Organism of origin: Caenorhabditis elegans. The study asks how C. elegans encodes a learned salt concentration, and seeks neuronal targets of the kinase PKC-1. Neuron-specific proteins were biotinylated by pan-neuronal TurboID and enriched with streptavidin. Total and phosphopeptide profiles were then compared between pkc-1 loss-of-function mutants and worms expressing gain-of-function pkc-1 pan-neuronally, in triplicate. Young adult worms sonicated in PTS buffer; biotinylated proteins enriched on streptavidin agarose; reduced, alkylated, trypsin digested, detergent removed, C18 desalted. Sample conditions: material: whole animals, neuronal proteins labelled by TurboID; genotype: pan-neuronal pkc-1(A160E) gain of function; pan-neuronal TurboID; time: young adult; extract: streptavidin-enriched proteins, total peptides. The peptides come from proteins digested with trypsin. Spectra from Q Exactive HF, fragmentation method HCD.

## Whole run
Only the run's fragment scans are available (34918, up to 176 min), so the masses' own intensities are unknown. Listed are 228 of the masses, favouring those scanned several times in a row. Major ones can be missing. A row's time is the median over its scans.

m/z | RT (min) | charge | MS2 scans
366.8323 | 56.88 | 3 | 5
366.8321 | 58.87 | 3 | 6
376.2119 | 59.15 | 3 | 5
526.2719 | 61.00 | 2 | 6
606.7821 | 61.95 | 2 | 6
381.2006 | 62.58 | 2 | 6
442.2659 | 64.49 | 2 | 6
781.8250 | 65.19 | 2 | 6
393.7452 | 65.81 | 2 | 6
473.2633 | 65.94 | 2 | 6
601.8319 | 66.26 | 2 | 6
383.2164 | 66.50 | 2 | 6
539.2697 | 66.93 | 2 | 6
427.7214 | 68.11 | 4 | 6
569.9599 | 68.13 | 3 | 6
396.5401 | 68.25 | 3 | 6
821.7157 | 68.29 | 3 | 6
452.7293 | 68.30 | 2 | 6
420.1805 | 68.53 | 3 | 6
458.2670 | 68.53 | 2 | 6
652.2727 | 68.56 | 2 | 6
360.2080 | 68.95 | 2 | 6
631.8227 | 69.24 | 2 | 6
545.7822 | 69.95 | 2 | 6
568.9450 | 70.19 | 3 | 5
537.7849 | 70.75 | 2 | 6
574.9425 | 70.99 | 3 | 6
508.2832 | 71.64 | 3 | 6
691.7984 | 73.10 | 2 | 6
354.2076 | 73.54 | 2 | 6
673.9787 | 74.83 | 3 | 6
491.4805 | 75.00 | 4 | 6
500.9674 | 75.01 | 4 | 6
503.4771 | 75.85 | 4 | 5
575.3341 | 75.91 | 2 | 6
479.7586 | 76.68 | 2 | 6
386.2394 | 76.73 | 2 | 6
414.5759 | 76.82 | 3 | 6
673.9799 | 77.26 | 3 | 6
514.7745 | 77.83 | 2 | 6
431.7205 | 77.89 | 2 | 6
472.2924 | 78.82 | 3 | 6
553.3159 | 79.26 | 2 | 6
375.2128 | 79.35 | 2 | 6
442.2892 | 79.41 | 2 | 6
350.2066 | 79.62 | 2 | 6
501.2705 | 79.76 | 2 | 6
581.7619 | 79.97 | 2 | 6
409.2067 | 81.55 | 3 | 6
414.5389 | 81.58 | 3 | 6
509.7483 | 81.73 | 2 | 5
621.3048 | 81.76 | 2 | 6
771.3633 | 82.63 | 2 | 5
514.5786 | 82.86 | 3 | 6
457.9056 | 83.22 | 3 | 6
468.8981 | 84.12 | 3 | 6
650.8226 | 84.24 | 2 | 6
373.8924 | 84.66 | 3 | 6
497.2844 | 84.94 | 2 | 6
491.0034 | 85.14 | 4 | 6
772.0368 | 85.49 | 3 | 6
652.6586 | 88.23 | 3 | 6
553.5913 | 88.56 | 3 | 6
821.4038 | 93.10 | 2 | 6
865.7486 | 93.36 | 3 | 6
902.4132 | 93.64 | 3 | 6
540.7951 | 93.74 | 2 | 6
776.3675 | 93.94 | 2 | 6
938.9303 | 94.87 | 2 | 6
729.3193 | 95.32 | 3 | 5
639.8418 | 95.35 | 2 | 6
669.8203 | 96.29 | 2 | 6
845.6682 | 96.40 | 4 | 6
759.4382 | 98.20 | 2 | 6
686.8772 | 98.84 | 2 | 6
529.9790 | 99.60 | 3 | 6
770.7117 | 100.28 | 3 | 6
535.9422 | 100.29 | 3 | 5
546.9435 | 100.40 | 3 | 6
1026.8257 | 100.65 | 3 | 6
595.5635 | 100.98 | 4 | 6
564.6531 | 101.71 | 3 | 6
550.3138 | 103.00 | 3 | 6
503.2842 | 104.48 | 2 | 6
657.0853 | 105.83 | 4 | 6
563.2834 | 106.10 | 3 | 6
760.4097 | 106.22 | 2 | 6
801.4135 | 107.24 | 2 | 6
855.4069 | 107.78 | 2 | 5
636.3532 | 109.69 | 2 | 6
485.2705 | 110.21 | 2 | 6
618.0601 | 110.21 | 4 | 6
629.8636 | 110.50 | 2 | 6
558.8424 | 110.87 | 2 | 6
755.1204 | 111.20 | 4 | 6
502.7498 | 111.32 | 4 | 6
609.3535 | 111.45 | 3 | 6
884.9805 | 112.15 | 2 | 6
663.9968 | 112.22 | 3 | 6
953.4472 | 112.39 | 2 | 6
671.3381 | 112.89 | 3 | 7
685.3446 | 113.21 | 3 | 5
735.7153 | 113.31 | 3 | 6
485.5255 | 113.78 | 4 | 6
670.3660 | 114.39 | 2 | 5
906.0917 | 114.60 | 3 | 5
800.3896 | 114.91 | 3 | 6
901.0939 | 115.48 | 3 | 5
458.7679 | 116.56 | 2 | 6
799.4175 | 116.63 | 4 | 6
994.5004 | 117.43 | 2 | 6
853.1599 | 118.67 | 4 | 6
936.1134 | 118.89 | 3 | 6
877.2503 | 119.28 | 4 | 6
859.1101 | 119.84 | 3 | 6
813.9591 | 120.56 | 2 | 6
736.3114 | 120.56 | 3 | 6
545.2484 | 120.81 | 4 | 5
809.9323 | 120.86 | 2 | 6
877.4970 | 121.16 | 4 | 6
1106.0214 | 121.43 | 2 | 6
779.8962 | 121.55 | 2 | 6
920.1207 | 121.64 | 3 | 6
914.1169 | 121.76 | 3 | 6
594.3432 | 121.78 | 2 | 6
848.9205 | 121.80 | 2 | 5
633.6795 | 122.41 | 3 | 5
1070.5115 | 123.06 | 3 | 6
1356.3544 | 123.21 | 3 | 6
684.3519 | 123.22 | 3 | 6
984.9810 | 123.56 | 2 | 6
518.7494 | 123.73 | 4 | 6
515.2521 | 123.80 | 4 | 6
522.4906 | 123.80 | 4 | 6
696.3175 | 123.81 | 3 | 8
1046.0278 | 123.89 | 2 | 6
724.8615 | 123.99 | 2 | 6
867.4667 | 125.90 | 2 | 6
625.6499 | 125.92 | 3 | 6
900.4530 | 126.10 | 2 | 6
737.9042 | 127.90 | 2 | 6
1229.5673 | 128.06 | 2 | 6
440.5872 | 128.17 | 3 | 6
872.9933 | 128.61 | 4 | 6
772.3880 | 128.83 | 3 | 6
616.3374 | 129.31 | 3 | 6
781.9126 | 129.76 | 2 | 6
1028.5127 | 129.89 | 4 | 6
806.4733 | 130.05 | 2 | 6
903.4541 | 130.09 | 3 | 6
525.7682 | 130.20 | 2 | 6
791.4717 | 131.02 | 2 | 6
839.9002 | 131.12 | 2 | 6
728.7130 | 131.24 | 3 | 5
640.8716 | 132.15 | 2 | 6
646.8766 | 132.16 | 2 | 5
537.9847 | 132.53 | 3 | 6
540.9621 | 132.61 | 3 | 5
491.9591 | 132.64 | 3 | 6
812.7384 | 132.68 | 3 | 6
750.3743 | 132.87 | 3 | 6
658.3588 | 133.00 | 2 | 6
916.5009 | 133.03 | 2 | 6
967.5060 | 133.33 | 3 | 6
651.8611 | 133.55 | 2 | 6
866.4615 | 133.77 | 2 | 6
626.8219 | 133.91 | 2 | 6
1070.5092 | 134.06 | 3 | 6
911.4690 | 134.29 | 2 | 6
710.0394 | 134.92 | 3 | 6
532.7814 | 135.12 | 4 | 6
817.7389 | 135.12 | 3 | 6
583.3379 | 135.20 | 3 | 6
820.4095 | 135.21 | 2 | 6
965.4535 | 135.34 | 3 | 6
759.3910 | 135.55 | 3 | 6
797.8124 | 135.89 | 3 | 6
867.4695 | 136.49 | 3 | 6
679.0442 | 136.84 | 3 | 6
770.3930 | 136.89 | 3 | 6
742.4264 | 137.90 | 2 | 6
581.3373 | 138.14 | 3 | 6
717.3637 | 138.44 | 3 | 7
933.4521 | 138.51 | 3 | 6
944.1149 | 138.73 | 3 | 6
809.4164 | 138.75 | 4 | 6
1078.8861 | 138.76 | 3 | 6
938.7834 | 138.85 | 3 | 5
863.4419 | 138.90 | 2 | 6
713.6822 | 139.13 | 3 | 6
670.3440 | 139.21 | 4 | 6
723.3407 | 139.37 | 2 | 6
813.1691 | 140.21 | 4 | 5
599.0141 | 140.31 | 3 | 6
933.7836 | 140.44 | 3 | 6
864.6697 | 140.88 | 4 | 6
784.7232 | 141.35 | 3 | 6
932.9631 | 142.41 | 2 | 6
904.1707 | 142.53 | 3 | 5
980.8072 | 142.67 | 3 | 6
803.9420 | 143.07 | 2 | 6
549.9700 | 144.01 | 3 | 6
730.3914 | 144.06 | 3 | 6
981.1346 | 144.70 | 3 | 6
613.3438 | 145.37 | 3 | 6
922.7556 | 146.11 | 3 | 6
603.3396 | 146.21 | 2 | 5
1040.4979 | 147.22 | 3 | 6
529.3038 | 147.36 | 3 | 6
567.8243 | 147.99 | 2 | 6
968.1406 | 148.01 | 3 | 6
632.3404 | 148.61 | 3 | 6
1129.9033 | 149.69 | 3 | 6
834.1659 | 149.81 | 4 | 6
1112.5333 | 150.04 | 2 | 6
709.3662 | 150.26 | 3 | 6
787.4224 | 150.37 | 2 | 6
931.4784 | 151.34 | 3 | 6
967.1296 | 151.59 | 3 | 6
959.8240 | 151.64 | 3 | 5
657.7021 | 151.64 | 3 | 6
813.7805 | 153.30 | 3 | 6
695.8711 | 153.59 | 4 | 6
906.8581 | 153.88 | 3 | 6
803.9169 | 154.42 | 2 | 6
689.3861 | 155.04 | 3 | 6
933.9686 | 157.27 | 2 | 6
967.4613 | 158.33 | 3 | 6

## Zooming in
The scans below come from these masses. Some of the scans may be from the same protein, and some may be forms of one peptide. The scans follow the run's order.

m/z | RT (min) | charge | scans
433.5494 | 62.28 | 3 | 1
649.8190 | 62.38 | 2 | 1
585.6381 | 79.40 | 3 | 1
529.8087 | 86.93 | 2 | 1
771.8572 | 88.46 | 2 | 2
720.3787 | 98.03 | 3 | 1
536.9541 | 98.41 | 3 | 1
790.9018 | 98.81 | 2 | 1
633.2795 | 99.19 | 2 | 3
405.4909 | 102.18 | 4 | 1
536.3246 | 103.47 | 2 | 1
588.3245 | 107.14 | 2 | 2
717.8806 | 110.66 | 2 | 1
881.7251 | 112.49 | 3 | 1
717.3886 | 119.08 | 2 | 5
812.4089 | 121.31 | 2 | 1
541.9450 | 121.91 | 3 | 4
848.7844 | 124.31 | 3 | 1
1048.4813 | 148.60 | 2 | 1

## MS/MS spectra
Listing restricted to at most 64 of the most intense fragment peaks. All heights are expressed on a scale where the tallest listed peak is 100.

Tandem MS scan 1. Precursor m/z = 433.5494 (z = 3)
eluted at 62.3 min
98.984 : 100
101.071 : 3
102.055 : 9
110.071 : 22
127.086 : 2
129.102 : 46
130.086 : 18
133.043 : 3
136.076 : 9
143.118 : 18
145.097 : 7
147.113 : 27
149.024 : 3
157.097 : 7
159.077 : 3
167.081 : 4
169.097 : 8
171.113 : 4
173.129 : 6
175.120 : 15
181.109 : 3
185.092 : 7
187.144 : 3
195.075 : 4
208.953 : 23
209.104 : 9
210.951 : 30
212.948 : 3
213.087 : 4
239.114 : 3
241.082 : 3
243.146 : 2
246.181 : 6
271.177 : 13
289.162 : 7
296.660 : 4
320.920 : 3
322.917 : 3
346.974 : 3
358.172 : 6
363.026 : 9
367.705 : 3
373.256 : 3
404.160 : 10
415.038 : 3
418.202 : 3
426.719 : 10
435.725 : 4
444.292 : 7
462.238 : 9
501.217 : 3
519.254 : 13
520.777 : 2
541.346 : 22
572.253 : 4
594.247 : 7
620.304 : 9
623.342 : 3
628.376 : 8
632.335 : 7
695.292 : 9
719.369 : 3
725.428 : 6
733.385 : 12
Proposed peptide: EEVAHTLTENR (prob. 0.99)
Peak identities:
ion	m/z
a1	102.055
immonium H	110.071
y1	175.120
b2-H2O	241.082
y2	289.162
y3	418.202
y7-H2O++	426.719
y7++	435.725
y8-H2O++	462.238
y4	519.254
y9++	520.777
y5	632.335
y6	733.385
Probable co-eluting peptide: C(cam)KDPAPSPAVVR (3+, m/z 432.90): y3 373.256, b3 404.160, y4 444.292, b4 501.217, y5 541.346, b5 572.253, y6 628.376, y7 725.428

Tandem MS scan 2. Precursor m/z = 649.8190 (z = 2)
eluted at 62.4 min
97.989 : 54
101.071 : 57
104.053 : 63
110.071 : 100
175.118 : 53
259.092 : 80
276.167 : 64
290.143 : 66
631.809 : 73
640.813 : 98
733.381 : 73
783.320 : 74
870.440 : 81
Proposed peptide: EEVAHTLTENR (prob. 0.90)
Peak identities:
ion	m/z
immonium H	110.071
y1	175.118
b2	259.092
prec-H2O++	640.813
y6	733.381
y7	870.440

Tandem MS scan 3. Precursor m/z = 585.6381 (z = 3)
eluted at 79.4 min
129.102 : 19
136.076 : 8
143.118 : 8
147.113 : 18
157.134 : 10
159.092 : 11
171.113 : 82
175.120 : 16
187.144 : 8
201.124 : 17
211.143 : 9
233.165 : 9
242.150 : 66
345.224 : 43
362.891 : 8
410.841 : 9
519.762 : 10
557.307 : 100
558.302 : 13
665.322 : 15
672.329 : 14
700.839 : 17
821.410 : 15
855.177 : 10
Proposed peptide: IGALADVNNSKDPDGLR (prob. 0.99)
Peak identities:
ion	m/z
a2	143.118
b2	171.113
y1	175.120
b3	242.150
y3	345.224
y5	557.307
y12++	665.322
y6	672.329
y13++	700.839
y16++	821.410

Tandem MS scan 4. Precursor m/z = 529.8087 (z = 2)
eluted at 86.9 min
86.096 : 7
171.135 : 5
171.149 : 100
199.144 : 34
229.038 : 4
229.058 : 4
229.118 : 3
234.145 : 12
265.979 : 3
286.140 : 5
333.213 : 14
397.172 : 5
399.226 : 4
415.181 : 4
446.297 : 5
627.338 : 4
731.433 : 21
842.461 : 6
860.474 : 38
Proposed peptide: VVEGLDIVSK (prob. 0.99)
Peak identities:
ion	m/z
immonium L/I	86.096
a2	171.149
b2	199.144
int. VE	229.118
y2	234.145
int. VEG	286.140
y3	333.213
int. VEGL	399.226
int. EGLD	415.181
y4	446.297
y7	731.433
y8-H2O	842.461
y8	860.474

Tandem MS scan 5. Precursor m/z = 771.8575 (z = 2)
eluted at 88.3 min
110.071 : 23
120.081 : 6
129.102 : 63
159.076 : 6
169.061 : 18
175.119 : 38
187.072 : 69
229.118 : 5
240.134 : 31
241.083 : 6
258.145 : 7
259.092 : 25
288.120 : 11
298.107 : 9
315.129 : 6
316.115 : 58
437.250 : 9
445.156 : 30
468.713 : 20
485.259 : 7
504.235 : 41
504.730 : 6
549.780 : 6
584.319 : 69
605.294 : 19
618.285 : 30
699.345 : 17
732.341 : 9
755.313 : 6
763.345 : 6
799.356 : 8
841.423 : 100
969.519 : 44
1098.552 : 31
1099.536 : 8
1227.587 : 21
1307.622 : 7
Proposed peptide: (ac)-SGEEEKAADFYVR (prob. 0.99)
Peak identities:
ion	m/z
immonium F	120.081
a2	159.076
b2-H2O	169.061
y1	175.119
b2	187.072
int. EK-H2O	240.134
int. EE-H2O	241.083
int. EK	258.145
int. EE	259.092
a3	288.120
b3-H2O	298.107
b3	316.115
y3	437.250
b4	445.156
y8++	485.259
y9++	549.780
y4	584.319
y10-H2O++	605.294
y5	699.345
b7-H2O	755.313
prec-NH3++	763.345
y7	841.423
y8	969.519
y9	1098.552
y10	1227.587

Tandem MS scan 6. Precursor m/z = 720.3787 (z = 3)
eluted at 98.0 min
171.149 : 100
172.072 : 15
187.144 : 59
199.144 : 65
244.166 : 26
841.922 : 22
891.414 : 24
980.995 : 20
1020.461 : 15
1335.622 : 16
Proposed peptide: VVEGLDIVSKVEGNGSSSGTPK (prob. 0.60)
Peak identities:
ion	m/z
a2	171.149
int. GN	172.072
b2	199.144
y2	244.166
y10	891.414
y20++	980.995
y11	1020.461

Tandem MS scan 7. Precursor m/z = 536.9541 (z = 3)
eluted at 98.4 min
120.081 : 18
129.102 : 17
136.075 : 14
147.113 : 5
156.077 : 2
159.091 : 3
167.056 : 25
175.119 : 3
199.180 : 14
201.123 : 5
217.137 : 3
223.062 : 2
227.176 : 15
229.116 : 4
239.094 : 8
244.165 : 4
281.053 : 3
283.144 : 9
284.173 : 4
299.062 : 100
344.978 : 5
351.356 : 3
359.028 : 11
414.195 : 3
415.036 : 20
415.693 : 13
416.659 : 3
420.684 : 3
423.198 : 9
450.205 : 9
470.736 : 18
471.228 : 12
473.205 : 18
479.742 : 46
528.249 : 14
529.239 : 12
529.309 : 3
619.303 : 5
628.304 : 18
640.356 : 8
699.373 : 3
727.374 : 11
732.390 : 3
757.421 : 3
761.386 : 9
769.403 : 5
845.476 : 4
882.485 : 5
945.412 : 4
Proposed peptide: RQEDVVIEGWLHK (prob. 0.90)
Peak identities:
ion	m/z
y1-H2O	129.102
y1	147.113
immonium W	159.091
y2	284.173
b4	529.239
b5	628.304
y5	640.356
b6	727.374
y6	769.403
y7	882.485

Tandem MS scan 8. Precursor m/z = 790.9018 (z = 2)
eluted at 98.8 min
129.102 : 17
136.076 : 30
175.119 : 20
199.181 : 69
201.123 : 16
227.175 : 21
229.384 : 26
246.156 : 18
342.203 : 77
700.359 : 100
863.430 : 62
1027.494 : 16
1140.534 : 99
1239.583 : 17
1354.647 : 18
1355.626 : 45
Proposed peptide: IIDVNYYPVEEAR (prob. 0.99)
Peak identities:
ion	m/z
immonium Y	136.076
y1	175.119
a2	199.181
b2	227.175
y2	246.156
b3	342.203
y6	700.359
y7	863.430
y9	1140.534
y10	1239.583
y11	1354.647

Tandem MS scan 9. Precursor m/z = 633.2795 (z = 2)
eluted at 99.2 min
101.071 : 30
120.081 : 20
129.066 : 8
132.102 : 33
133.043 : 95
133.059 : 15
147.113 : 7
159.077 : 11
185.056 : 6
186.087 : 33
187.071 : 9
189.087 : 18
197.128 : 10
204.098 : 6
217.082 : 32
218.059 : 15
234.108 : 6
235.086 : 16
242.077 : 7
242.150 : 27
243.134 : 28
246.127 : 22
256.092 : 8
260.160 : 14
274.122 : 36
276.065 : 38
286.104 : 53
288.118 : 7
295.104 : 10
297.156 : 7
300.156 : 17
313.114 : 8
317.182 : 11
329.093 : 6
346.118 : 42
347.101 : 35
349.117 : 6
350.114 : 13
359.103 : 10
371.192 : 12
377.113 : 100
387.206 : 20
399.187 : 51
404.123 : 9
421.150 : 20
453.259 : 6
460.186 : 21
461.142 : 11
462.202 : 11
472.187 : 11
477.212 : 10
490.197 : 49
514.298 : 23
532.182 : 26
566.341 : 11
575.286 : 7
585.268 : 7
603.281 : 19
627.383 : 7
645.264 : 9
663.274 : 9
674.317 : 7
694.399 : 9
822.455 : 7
Proposed peptide: SEC(cam)LIADC(cam)GQL (prob. 0.99)
Peak identities:
ion	m/z
immonium Q	101.071
y1	132.102
immonium C(cam)	133.043
a2	189.087
b2	217.082
y2-H2O	242.150
y2-NH3	243.134
y2	260.160
y3-NH3	300.156
y3	317.182
int. C(cam)GQ	346.118
int. ADC(cam)	347.101
a3	349.117
b3-H2O	359.103
b3	377.113
int. C(cam)LI	387.206
int. ADC(cam)G	404.123
y4-NH3	460.186
int. DC(cam)GQ	461.142
a4	462.202
b4-H2O	472.187
y4	477.212
b4	490.197
a5	575.286
b5-H2O	585.268
b5	603.281
y6-H2O	645.264
y6	663.274
b6	674.317
Probable co-eluting peptide: RQPALQQFTTVLPAQAK (3+, m/z 633.03): y1 147.113, b4 453.259, y5 514.298, b5 566.341, y6 627.383, b6 694.399, b7 822.455

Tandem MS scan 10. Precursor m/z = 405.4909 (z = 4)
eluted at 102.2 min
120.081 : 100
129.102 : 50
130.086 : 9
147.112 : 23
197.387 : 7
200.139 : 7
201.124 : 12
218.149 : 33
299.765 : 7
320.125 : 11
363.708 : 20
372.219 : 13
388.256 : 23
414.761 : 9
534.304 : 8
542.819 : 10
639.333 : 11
Proposed peptide: KQHVLHIIDFGLAK (prob. 0.90)
Peak identities:
ion	m/z
b2-H2O++	120.081
y1-H2O	129.102
y1-NH3	130.086
y1	147.112
y2-H2O	200.139
y2-NH3	201.124
y2	218.149
int. DFG	320.125
b6-NH3++	363.708
b6++	372.219
y4	388.256
b9-NH3++	534.304
b9++	542.819

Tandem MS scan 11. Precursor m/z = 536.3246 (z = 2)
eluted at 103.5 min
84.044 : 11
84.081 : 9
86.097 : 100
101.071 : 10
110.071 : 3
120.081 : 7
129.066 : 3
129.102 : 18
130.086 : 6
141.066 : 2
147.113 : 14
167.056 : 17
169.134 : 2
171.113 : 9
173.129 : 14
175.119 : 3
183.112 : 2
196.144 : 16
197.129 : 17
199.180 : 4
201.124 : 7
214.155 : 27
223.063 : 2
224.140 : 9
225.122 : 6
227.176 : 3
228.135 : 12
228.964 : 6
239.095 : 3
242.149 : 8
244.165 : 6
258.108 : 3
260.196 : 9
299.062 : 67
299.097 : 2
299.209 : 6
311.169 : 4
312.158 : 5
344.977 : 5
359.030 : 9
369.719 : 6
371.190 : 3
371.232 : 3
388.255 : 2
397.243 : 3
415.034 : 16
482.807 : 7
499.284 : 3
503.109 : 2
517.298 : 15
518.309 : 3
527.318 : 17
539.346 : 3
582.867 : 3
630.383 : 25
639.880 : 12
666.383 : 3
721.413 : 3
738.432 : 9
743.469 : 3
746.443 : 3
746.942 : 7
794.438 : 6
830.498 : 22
Proposed peptide: QLSLIEQLK (prob. 0.99)
Peak identities:
ion	m/z
immonium E-H2O	84.044
immonium K-NH3	84.081
immonium L/I	86.097
a1	101.071
y1-H2O	129.102
y1-NH3	130.086
y1	147.113
int. LS-CO	173.129
int. LS-H2O	183.112
int. LI-CO	199.180
int. LS	201.124
a2	214.155
b2-H2O	224.140
b2-NH3	225.122
int. LI	227.176
b2	242.149
int. EQ	258.108
y2	260.196
b3-H2O	311.169
b3-NH3	312.158
int. IEQ	371.190
y3-NH3	371.232
y3	388.255
y4-H2O	499.284
y4	517.298
prec-H2O++	527.318
y5	630.383
b6-H2O	666.383
y6	743.469
b7-H2O	794.438
y7	830.498

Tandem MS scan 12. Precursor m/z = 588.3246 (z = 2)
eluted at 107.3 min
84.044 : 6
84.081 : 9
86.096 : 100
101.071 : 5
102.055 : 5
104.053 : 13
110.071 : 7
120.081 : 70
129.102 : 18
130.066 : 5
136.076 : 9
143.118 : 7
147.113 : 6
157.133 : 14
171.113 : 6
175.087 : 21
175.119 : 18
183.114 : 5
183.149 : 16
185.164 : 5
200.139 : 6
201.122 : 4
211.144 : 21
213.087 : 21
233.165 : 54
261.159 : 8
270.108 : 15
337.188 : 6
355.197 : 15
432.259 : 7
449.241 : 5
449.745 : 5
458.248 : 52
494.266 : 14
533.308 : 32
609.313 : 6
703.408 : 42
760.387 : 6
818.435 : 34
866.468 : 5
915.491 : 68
Proposed peptide: LFPDGLTGLSR (prob. 0.99)
Peak identities:
ion	m/z
immonium L/I	86.096
immonium F	120.081
int. GL-CO	143.118
int. GL	171.113
y1	175.119
int. LS-H2O	183.114
int. LS	201.122
int. PD	213.087
a2	233.165
b2	261.159
int. PDG	270.108
y4	432.259
y9-H2O++	449.241
y9++	458.248
y5	533.308
y7	703.408
y8	818.435
y9	915.491

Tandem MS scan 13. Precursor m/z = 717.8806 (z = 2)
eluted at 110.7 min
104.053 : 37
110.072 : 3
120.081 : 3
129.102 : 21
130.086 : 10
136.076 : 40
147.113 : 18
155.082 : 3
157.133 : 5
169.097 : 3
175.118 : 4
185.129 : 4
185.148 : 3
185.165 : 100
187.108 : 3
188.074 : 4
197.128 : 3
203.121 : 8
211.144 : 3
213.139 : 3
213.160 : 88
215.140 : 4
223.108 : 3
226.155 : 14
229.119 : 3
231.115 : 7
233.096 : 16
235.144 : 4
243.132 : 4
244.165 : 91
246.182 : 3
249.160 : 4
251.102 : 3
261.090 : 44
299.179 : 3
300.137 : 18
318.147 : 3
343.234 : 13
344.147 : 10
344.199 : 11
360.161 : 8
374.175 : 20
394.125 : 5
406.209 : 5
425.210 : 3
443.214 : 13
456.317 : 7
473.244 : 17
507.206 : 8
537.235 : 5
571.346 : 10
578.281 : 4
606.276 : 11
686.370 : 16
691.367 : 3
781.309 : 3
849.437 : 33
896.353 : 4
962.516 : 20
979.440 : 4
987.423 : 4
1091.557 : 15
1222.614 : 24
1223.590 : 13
Proposed peptide: IVMELYN(deam)DIVPK (prob. 0.99)
Peak identities:
ion	m/z
immonium M	104.053
y1-H2O	129.102
y1-NH3	130.086
immonium Y	136.076
y1	147.113
a2	185.165
int. VP	197.128
int. VM-CO	203.121
b2	213.160
int. EL-CO	215.140
y2-H2O	226.155
int. DI	229.119
int. VM	231.115
int. ME-CO	233.096
int. EL	243.132
y2	244.165
int. ME	261.090
y3	343.234
int. N(deam)DI	344.147
b3	344.199
int. VME	360.161
int. MEL	374.175
int. YN(deam)D	394.125
int. N(deam)DIV	443.214
y4	456.317
b4	473.244
int. LYN(deam)D	507.206
int. MELY	537.235
y5	571.346
y6	686.370
y7	849.437
y8	962.516
b8	979.440
y9	1091.557
y10	1222.614

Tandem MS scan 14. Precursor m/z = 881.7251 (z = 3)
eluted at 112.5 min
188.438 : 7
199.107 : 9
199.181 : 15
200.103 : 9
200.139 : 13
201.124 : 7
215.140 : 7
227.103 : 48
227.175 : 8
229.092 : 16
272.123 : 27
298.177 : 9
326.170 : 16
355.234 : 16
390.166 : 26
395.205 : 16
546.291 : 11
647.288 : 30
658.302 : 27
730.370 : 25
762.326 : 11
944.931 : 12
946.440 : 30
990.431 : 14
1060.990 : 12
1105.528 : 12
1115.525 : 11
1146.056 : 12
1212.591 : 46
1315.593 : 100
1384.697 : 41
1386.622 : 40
Proposed peptide: TSTFC(cam)GTPEYLAPEVLDDHDYGR (prob. 0.90)
Peak identities:
ion	m/z
int. TP	199.107
int. PE	227.103
b3-H2O	272.123
int. PEV	326.170
int. PEY	390.166
y3	395.205
y5	647.288
y11++	658.302
y6	762.326
y16++	944.931
y8	990.431
y11	1315.593
y12	1386.622

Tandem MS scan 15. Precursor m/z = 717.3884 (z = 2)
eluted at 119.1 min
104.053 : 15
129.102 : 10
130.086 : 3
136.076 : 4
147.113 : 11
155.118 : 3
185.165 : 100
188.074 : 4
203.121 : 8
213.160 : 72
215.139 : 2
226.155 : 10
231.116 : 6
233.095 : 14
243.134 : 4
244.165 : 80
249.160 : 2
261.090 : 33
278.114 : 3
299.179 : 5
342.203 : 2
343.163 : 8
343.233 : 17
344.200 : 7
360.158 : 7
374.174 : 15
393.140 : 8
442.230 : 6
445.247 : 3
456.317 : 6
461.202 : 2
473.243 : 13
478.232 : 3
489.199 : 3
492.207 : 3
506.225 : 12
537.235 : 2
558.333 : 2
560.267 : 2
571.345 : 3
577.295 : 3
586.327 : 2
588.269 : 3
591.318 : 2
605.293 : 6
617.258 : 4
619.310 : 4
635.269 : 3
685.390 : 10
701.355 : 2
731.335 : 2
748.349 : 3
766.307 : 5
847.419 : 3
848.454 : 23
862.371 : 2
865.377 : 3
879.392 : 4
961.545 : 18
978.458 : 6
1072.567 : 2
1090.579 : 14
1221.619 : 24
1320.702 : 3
Relative to scan 13, this peptide measures about 0.98 Da lighter. Shared peaks include scan 13's b2, b3, b4, y1, y2, y3, y4 and y5. Shifted by that mass: that scan's b8 to 978.458, y6 to 685.390, y7 to 848.454, y9 to 1090.579, y10 to 1221.619.
Proposed peptide: IVMELYNDIVPK (prob. 0.99)
Peak identities:
ion	m/z
immonium M	104.053
y1-H2O	129.102
y1-NH3	130.086
immonium Y	136.076
y1	147.113
a2	185.165
int. VM-CO	203.121
b2	213.160
int. EL-CO	215.139
y2-H2O	226.155
int. VM	231.116
int. ME-CO	233.095
int. EL	243.134
y2	244.165
int. ME	261.090
int. YN	278.114
int. NDI	343.163
y3	343.233
b3	344.200
int. VME	360.158
int. MEL	374.174
int. YND	393.140
int. NDIV	442.230
a4	445.247
y4	456.317
b4	473.243
int. LYND	506.225
int. MELY	537.235
a5	558.333
y5	571.345
b5	586.327
y6	685.390
y7	848.454
b8	978.458
y9-H2O	1072.567
y9	1090.579
y10	1221.619

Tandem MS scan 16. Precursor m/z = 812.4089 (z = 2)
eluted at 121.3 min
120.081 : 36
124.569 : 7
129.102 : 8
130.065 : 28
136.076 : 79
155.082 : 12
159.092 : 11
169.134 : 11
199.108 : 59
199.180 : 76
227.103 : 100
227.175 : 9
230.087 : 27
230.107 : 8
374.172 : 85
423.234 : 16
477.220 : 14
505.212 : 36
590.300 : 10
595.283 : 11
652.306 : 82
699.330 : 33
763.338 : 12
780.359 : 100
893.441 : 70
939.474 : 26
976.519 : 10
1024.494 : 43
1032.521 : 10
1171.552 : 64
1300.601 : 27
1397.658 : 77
Proposed peptide: IIPEFMIQGGDFTR (prob. 0.90)
Peak identities:
ion	m/z
immonium F	120.081
int. PE-CO	199.108
a2	199.180
int. PE	227.103
b2	227.175
int. PEF	374.172
y3	423.234
int. PEFM	505.212
y5	595.283
y6	652.306
y12++	699.330
y7-NH3	763.338
y7	780.359
y8	893.441
y9	1024.494
y10	1171.552
y11	1300.601
y12	1397.658

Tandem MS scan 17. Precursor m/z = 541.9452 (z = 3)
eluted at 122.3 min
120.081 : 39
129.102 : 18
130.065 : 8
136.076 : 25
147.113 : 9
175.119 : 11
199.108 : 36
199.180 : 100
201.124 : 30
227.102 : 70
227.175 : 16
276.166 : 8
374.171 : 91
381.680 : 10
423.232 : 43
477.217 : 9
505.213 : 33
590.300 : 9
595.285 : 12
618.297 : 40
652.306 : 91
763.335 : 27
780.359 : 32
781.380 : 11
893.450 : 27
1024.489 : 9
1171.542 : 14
Same neutral mass as scan 16, in a different charge state. The peaks in common include that scan's b2, y3, y5, y6, y7, y8, y9 and y10.
Proposed peptide: IIPEFMIQGGDFTR (prob. 0.99)
Peak identities:
ion	m/z
immonium F	120.081
y1	175.119
int. PE-CO	199.108
a2	199.180
int. PE	227.102
b2	227.175
y2	276.166
int. PEF	374.171
y7-H2O++	381.680
y3	423.232
int. PEFM	505.213
y5	595.285
int. PEFMI	618.297
y6	652.306
y7-NH3	763.335
y7	780.359
y8	893.450
y9	1024.489
y10	1171.542

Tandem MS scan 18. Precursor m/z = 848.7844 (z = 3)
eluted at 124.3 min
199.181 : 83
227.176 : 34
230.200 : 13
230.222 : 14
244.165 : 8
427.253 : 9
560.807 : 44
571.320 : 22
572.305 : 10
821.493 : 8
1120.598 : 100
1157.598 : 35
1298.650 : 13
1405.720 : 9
Proposed peptide: LIANN(deam)GSIQNIDGIPSDIKELYR (prob. 0.35) / LIANNGSIQNIDGIPSDIKELYR at M+1 (prob. 0.10) / LIAN(deam)NGSIQNIDGIPSDIKELYR (prob. 0.05) / LIANNGSIQN(deam)IDGIPSDIKELYR (prob. 0.05)
Peak identities, taking the likeliest candidate:
ion	m/z
a2	199.181
b2	227.176
y9++	560.807
y6	821.493
y9	1120.598
y12	1405.720

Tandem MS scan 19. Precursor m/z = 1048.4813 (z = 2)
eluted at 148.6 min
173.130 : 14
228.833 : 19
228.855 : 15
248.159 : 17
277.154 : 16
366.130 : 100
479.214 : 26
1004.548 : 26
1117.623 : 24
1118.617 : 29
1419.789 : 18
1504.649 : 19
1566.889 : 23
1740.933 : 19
Proposed peptide: SDYLLAQDDFEAFFADTK (prob. 0.60)
Peak identities:
ion	m/z
y2	248.159
int. YL	277.154
b3	366.130
b4	479.214
y13	1504.649

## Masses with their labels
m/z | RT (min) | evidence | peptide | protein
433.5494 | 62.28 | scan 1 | EEVAHTLTENR | akt-1
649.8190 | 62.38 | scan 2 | EEVAHTLTENR | akt-1
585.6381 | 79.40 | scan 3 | IGALADVNNSKDPDGLR | mag-1
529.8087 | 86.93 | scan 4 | VVEGLDIVSK | cyn-7
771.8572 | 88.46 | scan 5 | (ac)-SGEEEKAADFYVR | mag-1
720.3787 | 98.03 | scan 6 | VVEGLDIVSKVEGNGSSSGTPK (uncertain) | cyn-7, if the peptide is right
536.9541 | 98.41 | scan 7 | RQEDVVIEGWLHK | akt-1
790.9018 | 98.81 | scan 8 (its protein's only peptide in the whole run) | IIDVNYYPVEEAR | rnr-1 (rests on one peptide)
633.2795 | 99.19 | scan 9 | SEC(cam)LIADC(cam)GQL | cyn-7
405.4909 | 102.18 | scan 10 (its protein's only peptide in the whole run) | KQHVLHIIDFGLAK | csnk-1 (rests on one peptide)
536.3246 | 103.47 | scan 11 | QLSLIEQLK | FH2 domain-containing protein (Q9N362)
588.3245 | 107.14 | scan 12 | LFPDGLTGLSR | vha-16
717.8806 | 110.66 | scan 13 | IVMELYN(deam)DIVPK | cyn-7 (or a close relative)
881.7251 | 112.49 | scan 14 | TSTFC(cam)GTPEYLAPEVLDDHDYGR | akt-1
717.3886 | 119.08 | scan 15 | IVMELYNDIVPK | cyn-7 (or a close relative)
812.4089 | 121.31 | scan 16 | IIPEFMIQGGDFTR | cyn-7 (or a close relative)
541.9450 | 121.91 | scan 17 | IIPEFMIQGGDFTR | cyn-7 (or a close relative)
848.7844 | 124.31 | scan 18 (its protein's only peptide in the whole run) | LIANN(deam)GSIQNIDGIPSDIKELYR (only a guess) | rnr-1, if the peptide is right (rests on one peptide)
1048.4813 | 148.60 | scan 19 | SDYLLAQDDFEAFFADTK (uncertain) | unc-73, if the peptide is right

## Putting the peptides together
- Scans 1, 2, 7 and 14: 3 peptides of Serine/threonine-protein kinase akt-1 (akt-1, Q17941). These scans cover residues 12-24, 233-243 and 348-370 of its 541 residues.
- Scans 3 and 5: 2 peptides of Protein mago nashi homolog (mag-1, P49029). These scans cover residues 2-14 and 110-126 of its 152 residues.
- Scans 4, 9, 13, 15, 16 and 17: 4 peptides of Peptidyl-prolyl cis-trans isomerase 7 (cyn-7, P52015). These scans cover residues 20-31, 63-76, 139-148 and 161-171 of its 171 residues. 2 of the peptides could also come from a close relative. Scan 6 may belong here too.